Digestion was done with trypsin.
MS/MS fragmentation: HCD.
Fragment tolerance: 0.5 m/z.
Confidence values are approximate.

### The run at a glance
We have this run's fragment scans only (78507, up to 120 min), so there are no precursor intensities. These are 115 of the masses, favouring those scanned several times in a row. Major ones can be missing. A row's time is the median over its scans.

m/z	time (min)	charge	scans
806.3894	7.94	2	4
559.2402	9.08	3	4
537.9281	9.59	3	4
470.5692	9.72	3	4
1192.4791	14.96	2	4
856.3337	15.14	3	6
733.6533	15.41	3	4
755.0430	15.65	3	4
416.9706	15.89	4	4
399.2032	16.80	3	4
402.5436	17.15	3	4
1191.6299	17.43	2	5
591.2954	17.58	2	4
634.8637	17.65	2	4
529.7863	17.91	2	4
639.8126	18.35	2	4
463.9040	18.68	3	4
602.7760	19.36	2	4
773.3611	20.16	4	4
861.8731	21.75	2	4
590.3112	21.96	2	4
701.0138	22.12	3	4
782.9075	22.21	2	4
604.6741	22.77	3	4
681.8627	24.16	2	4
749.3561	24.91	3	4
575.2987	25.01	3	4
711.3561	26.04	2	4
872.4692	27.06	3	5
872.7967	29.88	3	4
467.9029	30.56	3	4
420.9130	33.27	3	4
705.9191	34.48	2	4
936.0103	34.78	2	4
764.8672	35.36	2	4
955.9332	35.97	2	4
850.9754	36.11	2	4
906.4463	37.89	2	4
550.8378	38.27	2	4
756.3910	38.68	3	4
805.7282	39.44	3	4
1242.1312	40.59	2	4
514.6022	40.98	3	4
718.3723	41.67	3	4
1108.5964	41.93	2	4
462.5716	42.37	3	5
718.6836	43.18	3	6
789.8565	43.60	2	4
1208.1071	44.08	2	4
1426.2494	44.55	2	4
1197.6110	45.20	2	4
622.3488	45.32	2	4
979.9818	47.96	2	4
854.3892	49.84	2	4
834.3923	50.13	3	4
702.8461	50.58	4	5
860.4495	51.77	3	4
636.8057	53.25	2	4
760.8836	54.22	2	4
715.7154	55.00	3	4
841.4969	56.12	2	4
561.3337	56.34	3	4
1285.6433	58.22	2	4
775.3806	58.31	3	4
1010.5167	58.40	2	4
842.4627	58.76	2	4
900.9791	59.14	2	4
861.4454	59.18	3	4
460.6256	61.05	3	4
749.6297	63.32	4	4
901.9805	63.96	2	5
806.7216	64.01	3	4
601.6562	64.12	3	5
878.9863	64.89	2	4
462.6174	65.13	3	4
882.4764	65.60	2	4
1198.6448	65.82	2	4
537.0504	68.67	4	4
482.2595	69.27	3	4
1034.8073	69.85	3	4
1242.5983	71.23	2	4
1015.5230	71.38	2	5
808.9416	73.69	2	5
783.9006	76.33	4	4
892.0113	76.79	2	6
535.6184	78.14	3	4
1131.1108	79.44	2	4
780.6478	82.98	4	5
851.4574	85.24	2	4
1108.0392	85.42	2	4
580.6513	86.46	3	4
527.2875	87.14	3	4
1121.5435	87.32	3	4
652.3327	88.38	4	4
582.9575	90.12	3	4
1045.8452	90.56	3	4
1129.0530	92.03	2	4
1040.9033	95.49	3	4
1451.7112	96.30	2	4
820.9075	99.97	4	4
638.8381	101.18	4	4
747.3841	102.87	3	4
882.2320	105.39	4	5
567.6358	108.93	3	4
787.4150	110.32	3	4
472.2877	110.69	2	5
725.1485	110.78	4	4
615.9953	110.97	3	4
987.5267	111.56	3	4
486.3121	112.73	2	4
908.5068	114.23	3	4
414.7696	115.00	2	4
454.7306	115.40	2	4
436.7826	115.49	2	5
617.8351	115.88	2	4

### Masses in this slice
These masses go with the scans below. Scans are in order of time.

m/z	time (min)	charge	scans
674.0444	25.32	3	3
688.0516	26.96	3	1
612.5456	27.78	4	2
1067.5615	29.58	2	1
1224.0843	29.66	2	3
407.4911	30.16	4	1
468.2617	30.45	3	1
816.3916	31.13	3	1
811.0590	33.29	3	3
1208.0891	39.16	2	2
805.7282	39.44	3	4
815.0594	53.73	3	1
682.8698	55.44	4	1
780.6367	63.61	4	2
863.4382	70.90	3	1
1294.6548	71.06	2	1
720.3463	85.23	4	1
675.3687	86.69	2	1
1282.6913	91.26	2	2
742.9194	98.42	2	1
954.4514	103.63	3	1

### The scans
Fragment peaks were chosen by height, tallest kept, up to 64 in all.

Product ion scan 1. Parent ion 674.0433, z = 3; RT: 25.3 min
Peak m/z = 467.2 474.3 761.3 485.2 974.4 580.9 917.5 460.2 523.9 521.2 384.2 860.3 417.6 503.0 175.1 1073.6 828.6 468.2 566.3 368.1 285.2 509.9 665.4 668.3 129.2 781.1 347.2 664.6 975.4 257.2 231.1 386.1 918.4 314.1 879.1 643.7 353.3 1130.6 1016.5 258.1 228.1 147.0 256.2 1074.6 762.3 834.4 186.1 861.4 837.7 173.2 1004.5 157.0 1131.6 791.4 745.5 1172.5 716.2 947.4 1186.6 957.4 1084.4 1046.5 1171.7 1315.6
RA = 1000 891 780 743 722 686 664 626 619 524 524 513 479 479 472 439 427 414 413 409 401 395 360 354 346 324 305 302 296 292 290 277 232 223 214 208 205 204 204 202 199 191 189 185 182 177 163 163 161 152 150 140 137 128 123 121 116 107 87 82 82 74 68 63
Peak annotations:
- 147.0: y1
- 228.1: a2 or y2-H2O
- 231.1: y4++
- 256.2: b2
- 347.2: y3
- 353.3: b6++
- 384.2: b3
- 417.6: b7++
- 460.2: y4
- 474.3: b8++
- 521.2: b4
- 523.9: b9++
- 580.9: b10++
- 668.3: precursor-H2O+++
- 716.2: b13++
- 761.3: y7
- 762.3: y7 isotope
- 781.1: b14++
- 834.4: b7
- 837.7: b15++
- 860.3: y8
- 861.4: y8 isotope
- 879.1: b16-H2O++
- 947.4: b8
- 974.4: y9
- 975.4: y9 isotope
- 1046.5: b9
- 1073.6: y10
- 1074.6: y10 isotope
- 1186.6: y11
- 1315.6: y12
Assignment: RVKHPSEIVNVGDEITVK
Probability: 99%
Close rivals: none close

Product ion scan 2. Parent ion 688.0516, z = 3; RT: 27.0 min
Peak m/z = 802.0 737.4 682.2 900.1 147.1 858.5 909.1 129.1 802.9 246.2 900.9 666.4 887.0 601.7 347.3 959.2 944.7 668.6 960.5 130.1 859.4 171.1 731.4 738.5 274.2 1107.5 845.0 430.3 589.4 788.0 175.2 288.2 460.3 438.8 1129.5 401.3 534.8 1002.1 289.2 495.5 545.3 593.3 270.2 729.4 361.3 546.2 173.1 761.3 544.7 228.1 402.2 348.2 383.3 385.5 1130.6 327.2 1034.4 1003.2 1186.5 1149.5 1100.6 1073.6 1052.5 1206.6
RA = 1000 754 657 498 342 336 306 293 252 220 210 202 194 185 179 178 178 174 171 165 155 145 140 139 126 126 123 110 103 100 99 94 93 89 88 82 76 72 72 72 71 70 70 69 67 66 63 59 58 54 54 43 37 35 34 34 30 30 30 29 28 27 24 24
Peak annotations:
- 129.1: y1-H2O
- 147.1: y1
- 171.1: a1
- 228.1: y2-H2O
- 246.2: y2
- 270.2: a2
- 347.3: y3
- 438.8: b7++
- 460.3: y4
- 495.5: b8++
- 544.7: b9++
- 589.4: y5
- 601.7: b10++
- 682.2: precursor-H2O+++
- 729.4: b6-H2O
- 737.4: b13++
- 761.3: y7
- 802.0: b14++
- 858.5: b15++
- 900.1: b16-H2O++
- 909.1: b16++
- 1073.6: y10
- 1186.5: y11
Assignment: [Acetyl]-RVKHPSEIVNVGDEITVK
Probability: 35%
Close rivals: RVK[Acetyl]HPSEIVNVGDEITVK 15%; something unlisted 50%
Same sequence; the site is what is uncertain.

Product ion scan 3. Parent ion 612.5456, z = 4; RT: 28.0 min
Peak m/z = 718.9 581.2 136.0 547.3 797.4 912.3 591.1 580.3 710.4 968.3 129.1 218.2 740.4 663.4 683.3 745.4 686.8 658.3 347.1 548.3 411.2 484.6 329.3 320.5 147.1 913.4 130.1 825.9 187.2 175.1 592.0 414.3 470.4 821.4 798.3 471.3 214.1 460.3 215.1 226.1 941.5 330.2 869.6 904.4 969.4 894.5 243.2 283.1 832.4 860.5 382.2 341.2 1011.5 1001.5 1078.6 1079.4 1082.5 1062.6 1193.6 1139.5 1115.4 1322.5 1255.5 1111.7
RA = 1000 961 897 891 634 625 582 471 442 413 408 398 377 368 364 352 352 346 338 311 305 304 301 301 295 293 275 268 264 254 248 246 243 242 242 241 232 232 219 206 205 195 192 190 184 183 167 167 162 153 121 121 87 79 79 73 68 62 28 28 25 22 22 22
Peak annotations:
- 129.1: y1-H2O
- 136.0: imm(Y)
- 147.1: y1
- 214.1: b2
- 218.2: y2
- 283.1: a3
- 347.1: y3
- 382.2: a4
- 411.2: b7++
- 460.3: y4
- 484.6: b8++
- 547.3: y5
- 548.3: y5 isotope
- 580.3: b15+++
- 658.3: b6
- 663.4: b17+++
- 710.4: y6
- 718.9: b12++
- 740.4: y13++
- 745.4: y19+++
- 797.4: y7
- 798.3: y7 isotope
- 821.4: b7
- 825.9: b14++
- 860.5: b15-H2O++
- 869.6: b15++
- 894.5: y8-H2O
- 912.3: y8
- 913.4: y8 isotope
- 968.3: b8
- 969.4: b8 isotope
- 1011.5: y9
- 1115.4: b19++
- 1139.5: y10
- 1193.6: b10
Assignment: GRPVTM[Oxidation]YM[Oxidation]PKDQVDSYSLEAK
Probability: 99%
Close rivals: none close

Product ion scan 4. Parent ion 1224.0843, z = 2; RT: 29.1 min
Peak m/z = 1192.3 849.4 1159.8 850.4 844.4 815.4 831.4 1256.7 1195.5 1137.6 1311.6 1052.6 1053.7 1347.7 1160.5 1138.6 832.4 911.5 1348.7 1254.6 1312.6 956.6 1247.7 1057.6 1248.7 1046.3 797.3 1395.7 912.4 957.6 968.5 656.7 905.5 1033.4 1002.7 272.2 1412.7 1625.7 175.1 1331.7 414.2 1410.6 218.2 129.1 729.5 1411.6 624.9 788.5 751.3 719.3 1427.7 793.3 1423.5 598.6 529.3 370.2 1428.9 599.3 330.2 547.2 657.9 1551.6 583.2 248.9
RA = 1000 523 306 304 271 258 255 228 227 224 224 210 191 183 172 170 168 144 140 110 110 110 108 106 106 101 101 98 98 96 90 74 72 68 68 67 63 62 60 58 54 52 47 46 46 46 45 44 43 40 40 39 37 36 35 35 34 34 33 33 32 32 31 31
The same neutral mass as scan 3, in a different charge state. The peaks in common include scan 3's b8, y2, y5 and y7.
Peak annotations:
- 129.1: y1-H2O
- 218.2: y2
- 330.2: y3-NH3
- 529.3: y5-H2O
- 547.2: y5
- 793.3: a7
- 797.3: y7
- 968.5: b8
- 1195.5: y20++
- 1254.6: y11
Assignment: GRPVTM[Oxidation]YM[Oxidation]PKDQVDSYSLEAK
Probability: 90%
Close rivals: none close

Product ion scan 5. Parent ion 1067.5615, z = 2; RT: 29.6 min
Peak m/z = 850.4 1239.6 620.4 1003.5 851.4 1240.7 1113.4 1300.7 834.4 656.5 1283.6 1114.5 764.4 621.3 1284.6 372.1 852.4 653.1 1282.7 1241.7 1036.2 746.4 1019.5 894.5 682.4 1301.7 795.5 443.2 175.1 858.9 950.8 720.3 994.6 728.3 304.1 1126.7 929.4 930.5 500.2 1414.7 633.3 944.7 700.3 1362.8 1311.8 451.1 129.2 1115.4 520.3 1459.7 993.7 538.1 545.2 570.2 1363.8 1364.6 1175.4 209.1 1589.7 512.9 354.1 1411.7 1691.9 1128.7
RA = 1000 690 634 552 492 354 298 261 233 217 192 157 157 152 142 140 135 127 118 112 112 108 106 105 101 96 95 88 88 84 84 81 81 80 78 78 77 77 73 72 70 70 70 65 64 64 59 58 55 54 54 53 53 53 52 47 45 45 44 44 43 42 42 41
Peak annotations:
- 129.2: y1-H2O
- 354.1: b3-H2O
- 372.1: b3
- 443.2: b4
- 500.2: b5
- 545.2: y5
- 682.4: y6
- 720.3: b7
- 795.5: y7
- 834.4: b8
- 894.5: y8
- 950.8: y18++
- 993.7: y9
- 994.6: b19++
- 1300.7: y12
- 1301.7: y12 isotope
- 1414.7: y13
- 1589.7: b15
- 1691.9: y16
Assignment: YAHAGGYNPPIVVIHGNQVK
Probability: 99%
Close rivals: none close

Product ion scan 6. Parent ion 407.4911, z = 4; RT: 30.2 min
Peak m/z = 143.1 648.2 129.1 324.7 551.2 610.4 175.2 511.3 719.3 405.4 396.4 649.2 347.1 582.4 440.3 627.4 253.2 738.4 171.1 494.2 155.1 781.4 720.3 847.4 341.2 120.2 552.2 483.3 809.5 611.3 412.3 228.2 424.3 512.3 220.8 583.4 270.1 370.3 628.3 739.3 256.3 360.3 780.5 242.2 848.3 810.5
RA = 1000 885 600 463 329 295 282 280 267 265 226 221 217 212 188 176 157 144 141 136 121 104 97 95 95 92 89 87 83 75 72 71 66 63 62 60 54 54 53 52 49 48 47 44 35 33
Peak annotations:
- 143.1: a2
- 171.1: b2
- 175.2: y1
- 220.8: b4++
- 242.2: a3
- 270.1: b3
- 324.7: y6++
- 341.2: b7++
- 347.1: y3
- 360.3: y7++
- 412.3: a4
- 424.3: y8++
- 440.3: b4
- 494.2: y4
- 511.3: a5
- 551.2: y5
- 552.2: y5 isotope
- 582.4: a6
- 610.4: b6
- 611.3: b6 isotope
- 648.2: y6
- 649.2: y6 isotope
- 719.3: y7
- 720.3: y7 isotope
- 780.5: b8
- 847.4: y8
- 848.3: y8 isotope
Assignment: GIVK[Acetyl]VAAVKAPGFGDR
Probability: 75%
Close rivals: [Acetyl]-GIVKVAAVKAPGFGDR 10%; something unlisted 15%
Same sequence; the site is what is uncertain.

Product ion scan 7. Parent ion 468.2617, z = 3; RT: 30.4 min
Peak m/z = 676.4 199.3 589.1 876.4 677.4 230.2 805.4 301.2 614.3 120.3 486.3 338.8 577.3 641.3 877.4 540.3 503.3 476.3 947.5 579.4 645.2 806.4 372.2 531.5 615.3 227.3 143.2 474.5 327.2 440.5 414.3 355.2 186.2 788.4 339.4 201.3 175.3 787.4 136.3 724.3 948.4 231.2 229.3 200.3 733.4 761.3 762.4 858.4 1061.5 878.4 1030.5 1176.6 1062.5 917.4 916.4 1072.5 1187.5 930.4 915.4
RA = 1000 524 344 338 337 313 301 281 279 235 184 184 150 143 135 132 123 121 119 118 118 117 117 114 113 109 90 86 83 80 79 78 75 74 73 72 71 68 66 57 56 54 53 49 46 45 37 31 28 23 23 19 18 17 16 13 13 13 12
Peak annotations:
- 136.3: imm(Y)
- 199.3: a2
- 338.8: y5++
- 355.2: b7-H2O++
- 474.5: y8++
- 531.5: y9++
- 579.4: y4
- 589.1: y10++
- 645.2: y11++
- 676.4: y5
- 677.4: y5 isotope
- 787.4: y6-H2O
- 788.4: y6-NH3
- 805.4: y6
- 858.4: y7-H2O
- 876.4: y7
- 877.4: y7 isotope
- 947.5: y8
- 948.4: y8 isotope
- 1061.5: y9
- 1062.5: y9 isotope
- 1176.6: y10
Assignment: LLDNAAEPYRIK
Probability: 99%
Close rivals: none close

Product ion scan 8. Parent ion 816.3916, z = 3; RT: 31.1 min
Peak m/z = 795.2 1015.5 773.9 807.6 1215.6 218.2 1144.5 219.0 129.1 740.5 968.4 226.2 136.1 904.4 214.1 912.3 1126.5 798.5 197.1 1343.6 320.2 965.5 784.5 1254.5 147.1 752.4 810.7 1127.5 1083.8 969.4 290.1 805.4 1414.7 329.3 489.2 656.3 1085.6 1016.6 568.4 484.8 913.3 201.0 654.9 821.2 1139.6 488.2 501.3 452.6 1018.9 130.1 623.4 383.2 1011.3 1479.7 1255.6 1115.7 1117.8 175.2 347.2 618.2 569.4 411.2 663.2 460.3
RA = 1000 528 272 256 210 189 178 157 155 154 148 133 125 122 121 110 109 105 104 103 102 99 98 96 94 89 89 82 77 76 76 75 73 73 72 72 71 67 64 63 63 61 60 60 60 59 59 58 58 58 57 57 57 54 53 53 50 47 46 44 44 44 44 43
The same neutral mass as scan 3, at another charge, but 3 min later. Shared peaks include scan 3's b19++, y1, y2, y3, y4, y8, y10 and y13++.
Peak annotations:
- 129.1: y1-H2O
- 136.1: imm(Y)
- 147.1: y1
- 197.1: b2-NH3
- 201.0: y2-NH3
- 214.1: b2
- 218.2: y2
- 347.2: y3
- 411.2: b7++
- 460.3: y4
- 484.8: b8++
- 654.9: b11++
- 740.5: y13++
- 810.7: precursor-H2O+++
- 821.2: b7
- 912.3: y8
- 913.3: y8 isotope
- 968.4: b8
- 969.4: b8 isotope
- 1115.7: b19++
- 1117.8: y19++
- 1139.6: y10
- 1254.5: y11
- 1255.6: y11 isotope
- 1479.7: y13
Assignment: GRPVTM[Oxidation]YM[Oxidation]PKDQVDSYSLEAK
Probability: 99%
Close rivals: none close

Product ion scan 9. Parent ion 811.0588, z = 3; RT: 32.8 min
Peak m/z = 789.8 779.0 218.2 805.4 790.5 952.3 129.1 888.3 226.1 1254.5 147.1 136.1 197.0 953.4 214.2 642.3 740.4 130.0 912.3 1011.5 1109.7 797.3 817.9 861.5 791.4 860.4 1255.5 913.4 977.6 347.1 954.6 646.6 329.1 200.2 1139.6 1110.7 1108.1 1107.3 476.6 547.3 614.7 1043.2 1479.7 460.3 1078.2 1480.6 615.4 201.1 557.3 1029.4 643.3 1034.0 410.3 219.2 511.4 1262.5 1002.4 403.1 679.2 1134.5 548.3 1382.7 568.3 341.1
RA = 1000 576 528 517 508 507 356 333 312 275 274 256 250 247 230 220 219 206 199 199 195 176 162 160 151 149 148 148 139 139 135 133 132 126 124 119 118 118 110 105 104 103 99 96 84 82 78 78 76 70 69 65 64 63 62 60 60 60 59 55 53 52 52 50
Relative to scan 8, this peptide measures about 16.00 Da lighter. Recurring here: scan 8's y2, y3, y4, y8, y10, y11, y13 and y13++. Moved by the same mass, divided by the ion's charge: that scan's b7++ to 403.1, b8 to 952.3, b8++ to 476.6, b19++ to 1107.3, y19++ to 1109.7.
Peak annotations:
- 129.1: y1-H2O
- 136.1: imm(Y)
- 147.1: y1
- 197.0: b2-NH3
- 214.2: b2
- 218.2: y2
- 329.1: y3-H2O
- 347.1: y3
- 403.1: b7++
- 410.3: b4
- 460.3: y4
- 476.6: b8++
- 511.4: b5
- 547.3: y5
- 642.3: b6
- 643.3: b6 isotope
- 740.4: y13++
- 797.3: y7
- 817.9: b14++
- 861.5: b15++
- 912.3: y8
- 913.4: y8 isotope
- 952.3: b8
- 953.4: b8 isotope
- 977.6: b17-H2O++
- 1002.4: y17-H2O++
- 1011.5: y9 or y17++
- 1034.0: b18-H2O++
- 1043.2: b18++
- 1107.3: b19++
- 1109.7: y19++
- 1139.6: y10
- 1254.5: y11
- 1255.5: y11 isotope
- 1382.7: y12
- 1479.7: y13
- 1480.6: y13 isotope
Assignment: GRPVTMYM[Oxidation]PKDQVDSYSLEAK
Probability: 99%
Close rivals: none close

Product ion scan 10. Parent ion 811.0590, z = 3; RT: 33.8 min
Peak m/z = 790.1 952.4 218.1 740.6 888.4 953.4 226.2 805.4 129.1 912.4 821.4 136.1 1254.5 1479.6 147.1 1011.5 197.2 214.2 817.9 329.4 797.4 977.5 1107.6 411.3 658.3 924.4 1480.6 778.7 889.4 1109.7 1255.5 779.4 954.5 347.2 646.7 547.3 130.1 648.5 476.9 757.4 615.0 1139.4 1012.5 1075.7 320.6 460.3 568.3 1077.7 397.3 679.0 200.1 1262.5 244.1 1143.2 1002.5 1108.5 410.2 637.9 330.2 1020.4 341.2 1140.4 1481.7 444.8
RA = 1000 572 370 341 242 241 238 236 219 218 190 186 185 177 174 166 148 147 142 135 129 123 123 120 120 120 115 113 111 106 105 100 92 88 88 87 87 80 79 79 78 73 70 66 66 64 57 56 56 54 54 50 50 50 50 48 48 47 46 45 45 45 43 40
Same precursor as scan 9. A modification may sit on another residue here, which would move the fragments between the two sites. The peaks in common include scan 9's y5, y7, y8, y10, y11, y13, y13++ and y19++.
Peak annotations:
- 129.1: y1-H2O
- 136.1: imm(Y)
- 147.1: y1
- 200.1: y2-H2O
- 214.2: b2
- 218.1: y2
- 347.2: y3
- 410.2: b4
- 411.3: b7++
- 460.3: y4
- 476.9: b8++
- 547.3: y5
- 637.9: b11-H2O++
- 646.7: b11++
- 658.3: b6
- 740.6: y13++
- 779.4: y7-H2O
- 797.4: y7
- 805.4: precursor-H2O+++
- 817.9: b14++
- 821.4: b7
- 912.4: y8
- 924.4: a8
- 952.4: b8
- 953.4: b8 isotope
- 977.5: b17-H2O++
- 1002.5: y17-H2O++
- 1011.5: y9
- 1012.5: y9 isotope
- 1107.6: b19++
- 1109.7: y19++
- 1139.4: y10
- 1140.4: y10 isotope
- 1143.2: b20++
- 1254.5: y11
- 1255.5: y11 isotope
- 1479.6: y13
- 1480.6: y13 isotope
Assignment: GRPVTM[Oxidation]YMPKDQVDSYSLEAK
Probability: 98%
Close rivals: none close

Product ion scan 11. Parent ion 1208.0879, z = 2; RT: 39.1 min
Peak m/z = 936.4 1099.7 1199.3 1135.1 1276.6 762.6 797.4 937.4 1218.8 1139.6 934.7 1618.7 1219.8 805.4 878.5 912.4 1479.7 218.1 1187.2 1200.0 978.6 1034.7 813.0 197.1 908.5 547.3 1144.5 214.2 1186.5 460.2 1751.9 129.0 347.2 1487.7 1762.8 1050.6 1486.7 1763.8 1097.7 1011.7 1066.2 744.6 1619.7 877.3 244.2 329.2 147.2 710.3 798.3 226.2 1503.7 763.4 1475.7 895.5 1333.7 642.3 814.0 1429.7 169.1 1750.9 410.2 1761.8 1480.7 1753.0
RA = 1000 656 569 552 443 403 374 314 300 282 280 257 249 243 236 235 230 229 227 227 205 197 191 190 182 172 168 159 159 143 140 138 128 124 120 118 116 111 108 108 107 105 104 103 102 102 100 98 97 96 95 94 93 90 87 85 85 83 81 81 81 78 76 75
Compared with scan 9, the neutral mass is about 15.99 Da lighter. Recurring here: that scan's y2, y3, y4, y5, y7, y8, y10 and y13. Moved by the same mass, divided by the ion's charge: scan 9's b8 to 936.4, b19++ to 1099.7.
Peak annotations:
- 129.0: y1-H2O
- 147.2: y1
- 197.1: b2-NH3
- 214.2: b2
- 218.1: y2
- 329.2: y3-H2O
- 347.2: y3
- 410.2: b4
- 460.2: y4
- 547.3: y5
- 642.3: b6
- 710.3: y6
- 797.4: y7
- 798.3: y7 isotope
- 805.4: b7
- 878.5: y15-H2O++
- 908.5: a8
- 912.4: y8
- 936.4: b8
- 937.4: b8 isotope
- 978.6: b17++
- 1099.7: b19++
- 1135.1: b20++
- 1139.6: y10
- 1144.5: b10-NH3
- 1199.3: precursor-H2O++
- 1276.6: b11
- 1475.7: a13
- 1479.7: y13
- 1480.7: y13 isotope
- 1486.7: b13-NH3
- 1487.7: b13-NH3 isotope
- 1503.7: b13
- 1618.7: b14
- 1619.7: b14 isotope
Assignment: GRPVTMYMPKDQVDSYSLEAK
Probability: 99%
Close rivals: none close

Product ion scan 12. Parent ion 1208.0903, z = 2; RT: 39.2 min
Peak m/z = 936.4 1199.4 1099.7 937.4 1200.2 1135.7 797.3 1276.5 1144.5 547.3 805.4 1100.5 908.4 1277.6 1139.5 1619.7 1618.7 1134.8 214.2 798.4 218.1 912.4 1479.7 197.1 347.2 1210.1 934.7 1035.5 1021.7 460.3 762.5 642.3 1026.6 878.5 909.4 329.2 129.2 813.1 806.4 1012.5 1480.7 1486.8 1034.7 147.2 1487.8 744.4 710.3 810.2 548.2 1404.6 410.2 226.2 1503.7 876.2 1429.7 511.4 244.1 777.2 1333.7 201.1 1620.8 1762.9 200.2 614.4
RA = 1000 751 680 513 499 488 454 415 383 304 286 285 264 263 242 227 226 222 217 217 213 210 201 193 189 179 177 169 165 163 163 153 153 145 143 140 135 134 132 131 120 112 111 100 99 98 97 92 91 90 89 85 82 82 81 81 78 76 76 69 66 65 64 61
Same precursor as scan 11 and at about the same time. Recurring here: scan 11's y3, y4, y5, y6, y7, y8, y10 and y13.
Peak annotations:
- 147.2: y1
- 197.1: b2-NH3
- 200.2: y2-H2O
- 201.1: y2-NH3
- 214.2: b2
- 218.1: y2
- 329.2: y3-H2O
- 347.2: y3
- 410.2: b4
- 460.3: y4
- 511.4: b5
- 547.3: y5
- 548.2: y5 isotope
- 614.4: a6
- 642.3: b6
- 710.3: y6
- 797.3: y7
- 798.4: y7 isotope
- 805.4: b7
- 806.4: b7 isotope
- 878.5: y15-H2O++
- 908.4: a8
- 912.4: y8
- 936.4: b8
- 937.4: b8 isotope
- 1099.7: b19++
- 1139.5: y10
- 1144.5: b10-NH3
- 1199.4: precursor-H2O++
- 1276.5: b11
- 1277.6: b11 isotope
- 1404.6: b12
- 1479.7: y13
- 1480.7: y13 isotope
- 1503.7: b13
- 1618.7: b14
- 1619.7: b14 isotope
Assignment: GRPVTMYMPKDQVDSYSLEAK
Probability: 99%
Close rivals: none close

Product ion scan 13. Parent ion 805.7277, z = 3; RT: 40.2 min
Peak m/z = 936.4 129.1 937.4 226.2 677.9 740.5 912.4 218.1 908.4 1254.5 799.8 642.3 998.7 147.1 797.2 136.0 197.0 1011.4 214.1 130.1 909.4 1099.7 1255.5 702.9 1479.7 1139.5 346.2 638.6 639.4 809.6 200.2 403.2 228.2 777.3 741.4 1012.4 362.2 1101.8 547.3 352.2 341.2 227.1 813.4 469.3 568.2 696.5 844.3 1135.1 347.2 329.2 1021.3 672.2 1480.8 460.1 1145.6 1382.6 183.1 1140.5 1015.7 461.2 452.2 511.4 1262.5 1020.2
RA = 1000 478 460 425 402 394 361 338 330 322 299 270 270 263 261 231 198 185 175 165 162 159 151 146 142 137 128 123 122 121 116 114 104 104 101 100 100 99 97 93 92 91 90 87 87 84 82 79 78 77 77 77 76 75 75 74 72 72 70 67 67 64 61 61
The same neutral mass as scan 11, at another charge. The peaks in common include that scan's b19++, b20++, y1, y2, y5, y8, y10 and y13.
Peak annotations:
- 129.1: y1-H2O
- 136.0: imm(Y)
- 147.1: y1
- 197.0: b2-NH3
- 200.2: y2-H2O
- 214.1: b2
- 218.1: y2
- 329.2: y3-H2O
- 403.2: b7++
- 511.4: b5
- 547.3: y5
- 638.6: b11++
- 642.3: b6
- 702.9: b12++
- 740.5: y13++
- 799.8: precursor-H2O+++
- 844.3: b15-H2O++
- 908.4: a8
- 912.4: y8
- 936.4: b8
- 937.4: b8 isotope
- 1011.4: y9
- 1012.4: y9 isotope
- 1099.7: b19++
- 1101.8: y19++
- 1135.1: b20++
- 1139.5: y10
- 1140.5: y10 isotope
- 1254.5: y11
- 1255.5: y11 isotope
- 1382.6: y12
- 1479.7: y13
- 1480.8: y13 isotope
Assignment: GRPVTMYMPKDQVDSYSLEAK
Probability: 99%
Close rivals: none close

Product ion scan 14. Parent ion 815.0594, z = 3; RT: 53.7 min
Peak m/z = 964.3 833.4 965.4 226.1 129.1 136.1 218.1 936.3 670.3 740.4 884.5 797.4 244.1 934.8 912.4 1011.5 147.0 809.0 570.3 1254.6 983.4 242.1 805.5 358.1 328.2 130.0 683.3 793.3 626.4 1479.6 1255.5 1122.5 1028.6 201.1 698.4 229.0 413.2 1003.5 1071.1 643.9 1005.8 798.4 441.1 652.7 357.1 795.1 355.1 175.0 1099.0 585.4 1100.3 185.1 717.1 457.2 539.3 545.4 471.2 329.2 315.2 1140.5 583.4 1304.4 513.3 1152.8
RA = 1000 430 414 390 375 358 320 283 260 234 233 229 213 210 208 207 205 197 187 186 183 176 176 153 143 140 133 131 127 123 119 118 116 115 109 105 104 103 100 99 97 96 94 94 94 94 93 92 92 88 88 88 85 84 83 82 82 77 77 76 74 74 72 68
Compared with scan 12, this peptide measures about 27.99 Da heavier. The peaks in common include scan 12's y1, y2, y7, y8 and y13. Moved by the same mass: that scan's b2 to 242.1, b5 to 539.3, b6 to 670.3, b7 to 833.4, b8 to 964.3.
Peak annotations:
- 129.1: y1-H2O
- 136.1: imm(Y)
- 147.0: y1
- 201.1: y2-NH3
- 218.1: y2
- 242.1: b2
- 539.3: b5
- 570.3: y10++
- 643.9: b11-H2O++
- 652.7: b11++
- 670.3: b6
- 717.1: b12++
- 740.4: y13++
- 797.4: y7
- 798.4: y7 isotope
- 809.0: precursor-H2O+++
- 833.4: b7
- 912.4: y8
- 964.3: b8
- 965.4: b8 isotope
- 983.4: b17-H2O++
- 1003.5: y17++
- 1011.5: y9
- 1122.5: y10-NH3
- 1254.6: y11
- 1255.5: y11 isotope
- 1479.6: y13
Assignment: [Formyl]-GRPVTMYMPKDQVDSYSLEAK
Probability: 65%
Close rivals: something unlisted 35%

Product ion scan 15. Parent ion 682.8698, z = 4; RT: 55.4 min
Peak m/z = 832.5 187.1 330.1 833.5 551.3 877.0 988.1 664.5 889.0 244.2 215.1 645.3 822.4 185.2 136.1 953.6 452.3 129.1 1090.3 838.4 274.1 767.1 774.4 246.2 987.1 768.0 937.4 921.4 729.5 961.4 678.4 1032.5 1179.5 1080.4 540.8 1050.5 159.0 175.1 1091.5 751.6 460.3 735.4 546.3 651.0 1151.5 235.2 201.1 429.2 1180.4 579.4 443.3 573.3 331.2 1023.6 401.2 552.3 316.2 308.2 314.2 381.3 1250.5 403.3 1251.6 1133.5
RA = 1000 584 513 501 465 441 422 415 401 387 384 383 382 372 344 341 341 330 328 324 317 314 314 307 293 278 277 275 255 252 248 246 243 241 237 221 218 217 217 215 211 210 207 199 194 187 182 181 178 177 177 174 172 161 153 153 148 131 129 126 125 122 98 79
Peak annotations:
- 129.1: y1-H2O
- 187.1: a2
- 215.1: b2
- 244.2: y2
- 330.1: b3
- 381.3: y3
- 401.2: a4
- 429.2: b4
- 452.3: y4
- 551.3: y5
- 552.3: y5 isotope
- 664.5: y6
- 678.4: precursor-H2O++++
- 729.5: y21+++
- 735.4: y7
- 767.1: y22+++
- 822.4: y8
- 832.5: b16++
- 838.4: y24+++
- 877.0: y25+++
- 889.0: b17++
- 953.6: b18++
- 987.1: y19++
- 988.1: b19-H2O++
- 1023.6: b20-H2O++
- 1032.5: b20++
Assignment: VDDVLNVSGHRLGTAEIESALVAHPK with an M+1 precursor
Probability: 99%
Close rivals: none close

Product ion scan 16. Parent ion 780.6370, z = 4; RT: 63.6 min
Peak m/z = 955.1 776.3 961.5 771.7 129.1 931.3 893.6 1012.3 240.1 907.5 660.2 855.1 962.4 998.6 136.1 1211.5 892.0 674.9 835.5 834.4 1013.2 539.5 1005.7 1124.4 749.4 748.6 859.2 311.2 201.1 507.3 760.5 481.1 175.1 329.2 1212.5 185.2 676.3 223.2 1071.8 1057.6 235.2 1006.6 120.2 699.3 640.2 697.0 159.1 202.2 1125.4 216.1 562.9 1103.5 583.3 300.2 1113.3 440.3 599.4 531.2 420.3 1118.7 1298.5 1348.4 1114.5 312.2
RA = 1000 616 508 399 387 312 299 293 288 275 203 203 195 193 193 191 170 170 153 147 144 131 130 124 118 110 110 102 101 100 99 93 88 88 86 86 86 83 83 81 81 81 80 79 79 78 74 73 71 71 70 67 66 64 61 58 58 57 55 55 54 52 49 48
Peak annotations:
- 136.1: imm(Y)
- 175.1: y1
- 240.1: b2-H2O
- 329.2: b3
- 420.3: y4
- 481.1: y9++
- 507.3: y5
- 674.9: y12++
- 699.3: y19+++
- 749.4: y7
- 760.5: b14-H2O++
- 776.3: precursor-H2O++++
- 855.1: y23+++
- 893.6: y24+++
- 931.3: y25+++
- 955.1: b17++
- 961.5: y9
- 962.4: y9 isotope
- 998.6: y18++ or b18++
- 1124.4: y10
- 1125.4: y10 isotope
- 1211.5: y11
- 1212.5: y11 isotope
- 1348.4: y12
Assignment: EKALDALRQVGLENYAHSYPDELSGGMR
Probability: 99%
Close rivals: none close

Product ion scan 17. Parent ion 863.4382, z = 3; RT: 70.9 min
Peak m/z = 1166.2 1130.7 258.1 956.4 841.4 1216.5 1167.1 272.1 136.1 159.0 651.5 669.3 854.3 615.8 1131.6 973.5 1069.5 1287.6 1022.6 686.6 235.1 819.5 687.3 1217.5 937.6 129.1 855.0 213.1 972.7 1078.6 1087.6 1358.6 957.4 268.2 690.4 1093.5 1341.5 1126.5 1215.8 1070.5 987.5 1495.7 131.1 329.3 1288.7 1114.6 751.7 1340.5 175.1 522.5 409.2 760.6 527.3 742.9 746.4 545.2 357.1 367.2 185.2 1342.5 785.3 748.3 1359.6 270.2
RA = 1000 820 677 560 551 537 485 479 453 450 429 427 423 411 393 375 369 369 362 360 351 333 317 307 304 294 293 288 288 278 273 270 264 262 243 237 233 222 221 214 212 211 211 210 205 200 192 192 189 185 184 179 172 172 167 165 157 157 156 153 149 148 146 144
Peak annotations:
- 131.1: a2
- 159.0: b2
- 175.1: y1
- 258.1: b3
- 272.1: y2
- 329.3: b4
- 409.2: y3
- 527.3: b6-H2O
- 545.2: b6
- 615.8: b12++
- 651.5: b13++
- 669.3: y5
- 686.6: b14++
- 748.3: y13++
- 760.6: b15++
- 841.4: y7
- 937.6: y16++
- 956.4: y8
- 957.4: y8 isotope
- 973.5: y17++
- 1022.6: y18++
- 1069.5: y9
- 1070.5: y9 isotope
- 1093.5: b11
- 1130.7: y20++
- 1166.2: y21++
- 1215.8: y22++
- 1216.5: y10
- 1217.5: y10 isotope
- 1287.6: y11
- 1288.7: y11 isotope
- 1358.6: y12
- 1359.6: y12 isotope
- 1495.7: y13
Assignment: SAVASEVAHQLHAAFLDGDFLHPR
Probability: 99%
Close rivals: none close

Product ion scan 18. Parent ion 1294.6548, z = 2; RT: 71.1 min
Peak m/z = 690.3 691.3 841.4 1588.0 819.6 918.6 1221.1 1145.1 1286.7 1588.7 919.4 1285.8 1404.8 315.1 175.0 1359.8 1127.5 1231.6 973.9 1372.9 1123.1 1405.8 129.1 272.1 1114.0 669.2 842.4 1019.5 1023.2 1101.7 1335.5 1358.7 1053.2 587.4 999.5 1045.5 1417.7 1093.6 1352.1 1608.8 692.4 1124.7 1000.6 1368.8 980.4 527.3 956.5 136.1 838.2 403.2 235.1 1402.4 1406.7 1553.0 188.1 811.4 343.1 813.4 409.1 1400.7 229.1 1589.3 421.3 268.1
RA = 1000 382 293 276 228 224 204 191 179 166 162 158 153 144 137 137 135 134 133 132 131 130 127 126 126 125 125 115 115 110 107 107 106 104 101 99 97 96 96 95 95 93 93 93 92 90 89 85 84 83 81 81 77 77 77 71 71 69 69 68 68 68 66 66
The same neutral mass as scan 17, at another charge and at about the same time. The peaks in common include scan 17's b11, y1, y2, y3, y5, y7, y8 and y12.
Peak annotations:
- 175.0: y1
- 272.1: y2
- 409.1: y3
- 527.3: b6-H2O
- 669.2: y5
- 841.4: y7
- 842.4: y7 isotope
- 956.5: y8
- 980.4: b10
- 1093.6: b11
- 1285.8: precursor-H2O++
- 1358.7: y12
- 1608.8: y14
Assignment: SAVASEVAHQLHAAFLDGDFLHPR
Probability: 90%
Close rivals: none close

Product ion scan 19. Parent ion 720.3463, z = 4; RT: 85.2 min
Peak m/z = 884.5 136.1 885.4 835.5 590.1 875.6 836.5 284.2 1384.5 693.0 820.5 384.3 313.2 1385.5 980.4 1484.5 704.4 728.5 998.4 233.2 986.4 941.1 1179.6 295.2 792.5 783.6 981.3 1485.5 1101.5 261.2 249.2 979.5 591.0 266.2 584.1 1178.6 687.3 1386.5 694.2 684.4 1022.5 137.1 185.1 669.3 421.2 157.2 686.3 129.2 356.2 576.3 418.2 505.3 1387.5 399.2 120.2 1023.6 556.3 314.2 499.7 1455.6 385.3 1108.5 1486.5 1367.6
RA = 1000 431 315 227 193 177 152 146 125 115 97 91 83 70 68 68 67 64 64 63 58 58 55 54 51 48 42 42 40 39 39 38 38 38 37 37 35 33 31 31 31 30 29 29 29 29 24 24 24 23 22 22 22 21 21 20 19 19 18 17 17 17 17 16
Peak annotations:
- 129.2: y1-H2O
- 136.1: imm(Y)
- 266.2: y2-H2O
- 284.2: y2
- 399.2: y3
- 421.2: b3
- 505.3: b4-NH3
- 590.1: y14+++
- 669.3: y5
- 693.0: y10++
- 704.4: b6-H2O
- 728.5: y11++
- 792.5: y12++
- 820.5: y20+++
- 835.5: b7
- 836.5: b7 isotope
- 875.6: y14-H2O++
- 884.5: y14++
- 941.1: y15++
- 980.4: b8-H2O
- 986.4: y7
- 998.4: b8
- 1022.5: y16++
- 1101.5: y8
- 1384.5: y10
- 1385.5: y10 isotope
- 1455.6: y11
Assignment: QEYTSLLYIPSQAPWDMWNRDHK
Probability: 99%
Close rivals: none close

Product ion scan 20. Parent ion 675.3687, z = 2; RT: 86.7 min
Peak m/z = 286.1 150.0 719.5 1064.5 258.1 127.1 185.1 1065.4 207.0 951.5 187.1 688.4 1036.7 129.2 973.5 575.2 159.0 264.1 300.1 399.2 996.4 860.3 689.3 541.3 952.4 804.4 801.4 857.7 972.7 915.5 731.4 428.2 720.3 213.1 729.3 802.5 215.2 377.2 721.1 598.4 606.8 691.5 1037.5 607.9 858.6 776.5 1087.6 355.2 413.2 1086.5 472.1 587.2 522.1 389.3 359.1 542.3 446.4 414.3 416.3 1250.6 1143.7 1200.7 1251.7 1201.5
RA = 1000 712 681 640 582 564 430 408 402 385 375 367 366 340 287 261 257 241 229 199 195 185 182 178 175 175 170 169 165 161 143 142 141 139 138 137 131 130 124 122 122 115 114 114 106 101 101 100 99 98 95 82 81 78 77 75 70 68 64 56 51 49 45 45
Peak annotations:
- 150.0: y1
- 159.0: imm(W)
- 207.0: y2
- 258.1: a2
- 264.1: y3
- 286.1: b2
- 359.1: y4-H2O
- 377.2: y4
- 399.2: b3
- 472.1: y5-H2O
- 731.4: b6
- 804.4: y8
- 860.3: b7
- 951.5: y9
- 952.4: y9 isotope
- 973.5: b8
- 1064.5: y10
- 1065.4: y10 isotope
- 1086.5: b9
- 1143.7: b10
- 1200.7: b11
- 1201.5: b11 isotope
- 1250.6: y11
- 1251.7: y11 isotope
Assignment: VWIFKGEILGGM
Probability: 99%
Close rivals: none close

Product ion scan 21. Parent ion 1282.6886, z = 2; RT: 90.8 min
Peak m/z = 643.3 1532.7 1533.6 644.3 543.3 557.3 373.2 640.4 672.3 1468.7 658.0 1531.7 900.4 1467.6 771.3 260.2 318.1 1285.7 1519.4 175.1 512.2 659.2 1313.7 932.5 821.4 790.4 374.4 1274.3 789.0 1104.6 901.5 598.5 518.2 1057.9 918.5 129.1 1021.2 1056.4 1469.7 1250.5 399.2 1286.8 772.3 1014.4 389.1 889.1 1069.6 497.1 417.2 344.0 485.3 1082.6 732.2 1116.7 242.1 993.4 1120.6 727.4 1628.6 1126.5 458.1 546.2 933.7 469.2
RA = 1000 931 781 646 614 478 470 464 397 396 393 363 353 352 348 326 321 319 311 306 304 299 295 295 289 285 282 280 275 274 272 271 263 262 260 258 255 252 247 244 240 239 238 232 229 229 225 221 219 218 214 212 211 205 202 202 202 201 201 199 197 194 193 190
Peak annotations:
- 129.1: a1 or y1-H2O
- 242.1: y2-H2O
- 260.2: y2
- 373.2: y3
- 543.3: y5
- 557.3: b5
- 640.4: y6-H2O
- 672.3: b6
- 821.4: y7
- 918.5: y8-H2O
- 1126.5: b11-NH3
- 1250.5: y11
- 1313.7: b13
Assignment: RAITDDIASLSAVSQVDYDGIILK with an M+1 precursor
Probability: 90%
Close rivals: none close

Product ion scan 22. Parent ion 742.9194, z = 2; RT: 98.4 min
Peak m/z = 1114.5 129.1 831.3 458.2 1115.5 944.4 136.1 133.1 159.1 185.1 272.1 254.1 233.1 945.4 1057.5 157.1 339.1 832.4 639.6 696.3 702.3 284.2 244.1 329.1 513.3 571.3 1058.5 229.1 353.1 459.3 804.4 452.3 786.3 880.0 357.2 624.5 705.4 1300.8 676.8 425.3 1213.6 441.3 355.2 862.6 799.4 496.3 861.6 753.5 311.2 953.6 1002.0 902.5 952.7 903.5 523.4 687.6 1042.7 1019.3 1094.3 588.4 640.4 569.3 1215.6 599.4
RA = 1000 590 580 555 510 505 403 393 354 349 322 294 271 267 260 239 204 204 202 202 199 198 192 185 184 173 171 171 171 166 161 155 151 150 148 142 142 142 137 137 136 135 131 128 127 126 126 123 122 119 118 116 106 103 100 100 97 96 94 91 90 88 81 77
Peak annotations:
- 157.1: a2 or y1-H2O
- 159.1: imm(W)
- 185.1: b2
- 244.1: a3
- 254.1: b3-H2O
- 272.1: b3
- 353.1: b4-H2O
- 458.2: y3
- 459.3: y3 isotope
- 513.3: a6
- 571.3: y4
- 702.3: y5
- 831.3: y6
- 832.4: y6 isotope
- 944.4: y7
- 945.4: y7 isotope
- 1057.5: y8
- 1058.5: y8 isotope
- 1114.5: y9
- 1115.5: y9 isotope
- 1213.6: y10
- 1300.8: y11
Assignment: LASVGLIEMIPWR
Probability: 99%
Close rivals: none close

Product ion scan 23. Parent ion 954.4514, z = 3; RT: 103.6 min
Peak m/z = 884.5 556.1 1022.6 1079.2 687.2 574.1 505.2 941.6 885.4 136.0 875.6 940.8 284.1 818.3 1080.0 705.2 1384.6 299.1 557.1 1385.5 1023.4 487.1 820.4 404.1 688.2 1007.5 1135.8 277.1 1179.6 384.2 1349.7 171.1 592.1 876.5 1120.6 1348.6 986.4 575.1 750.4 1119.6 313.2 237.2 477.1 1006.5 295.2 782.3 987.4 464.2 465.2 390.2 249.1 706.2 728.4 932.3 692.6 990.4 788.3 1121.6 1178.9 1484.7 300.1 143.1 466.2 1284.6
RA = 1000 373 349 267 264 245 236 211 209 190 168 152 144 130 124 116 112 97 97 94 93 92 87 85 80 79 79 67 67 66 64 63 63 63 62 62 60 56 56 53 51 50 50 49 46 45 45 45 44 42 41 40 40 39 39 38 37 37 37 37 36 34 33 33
Compared with scan 19, this peptide measures about 17.02 Da lighter. Shared peaks include that scan's y2, y7, y10, y11++, y14++, y15++, y16++ and y20+++. Shifted by that mass: that scan's b3 to 404.1, b7 to 818.3.
Peak annotations:
- 136.0: imm(Y)
- 284.1: y2
- 404.1: b3
- 487.1: b4-H2O
- 505.2: b4
- 574.1: b5-H2O
- 592.1: b5
- 687.2: b6-H2O
- 688.2: b6-H2O isotope
- 705.2: b6
- 706.2: b6 isotope
- 728.4: y11++
- 818.3: b7
- 820.4: y20+++
- 875.6: y14-H2O++
- 884.5: y14++
- 940.8: y15++
- 986.4: y7
- 987.4: y7 isotope
- 1022.6: y16++
- 1079.2: y17++
- 1135.8: y18++
- 1384.6: y10
- 1385.5: y10 isotope
Assignment: [Gln->pyro-Glu]-QEYTSLLYIPSQAPWDMWNRDHK
Probability: 99%
Close rivals: none close

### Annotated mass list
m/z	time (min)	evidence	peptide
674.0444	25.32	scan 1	RVKHPSEIVNVGDEITVK
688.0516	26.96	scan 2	[Acetyl]-RVKHPSEIVNVGDEITVK (only a guess)
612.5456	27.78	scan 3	GRPVTM[Oxidation]YM[Oxidation]PKDQVDSYSLEAK
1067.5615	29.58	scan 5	YAHAGGYNPPIVVIHGNQVK
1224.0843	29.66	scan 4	GRPVTM[Oxidation]YM[Oxidation]PKDQVDSYSLEAK
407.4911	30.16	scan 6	GIVK[Acetyl]VAAVKAPGFGDR (site uncertain)
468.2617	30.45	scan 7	LLDNAAEPYRIK
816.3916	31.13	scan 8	GRPVTM[Oxidation]YM[Oxidation]PKDQVDSYSLEAK
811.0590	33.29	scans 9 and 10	GRPVTMYM[Oxidation]PKDQVDSYSLEAK
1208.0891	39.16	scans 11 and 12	GRPVTMYMPKDQVDSYSLEAK
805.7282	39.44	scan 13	GRPVTMYMPKDQVDSYSLEAK
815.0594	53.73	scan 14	[Formyl]-GRPVTMYMPKDQVDSYSLEAK (uncertain)
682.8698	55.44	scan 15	VDDVLNVSGHRLGTAEIESALVAHPK with an M+1 precursor
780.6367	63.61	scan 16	EKALDALRQVGLENYAHSYPDELSGGMR
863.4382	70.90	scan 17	SAVASEVAHQLHAAFLDGDFLHPR
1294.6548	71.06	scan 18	SAVASEVAHQLHAAFLDGDFLHPR
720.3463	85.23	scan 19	QEYTSLLYIPSQAPWDMWNRDHK
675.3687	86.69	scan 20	VWIFKGEILGGM
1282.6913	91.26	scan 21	RAITDDIASLSAVSQVDYDGIILK with an M+1 precursor
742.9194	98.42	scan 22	LASVGLIEMIPWR
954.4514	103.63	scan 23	[Gln->pyro-Glu]-QEYTSLLYIPSQAPWDMWNRDHK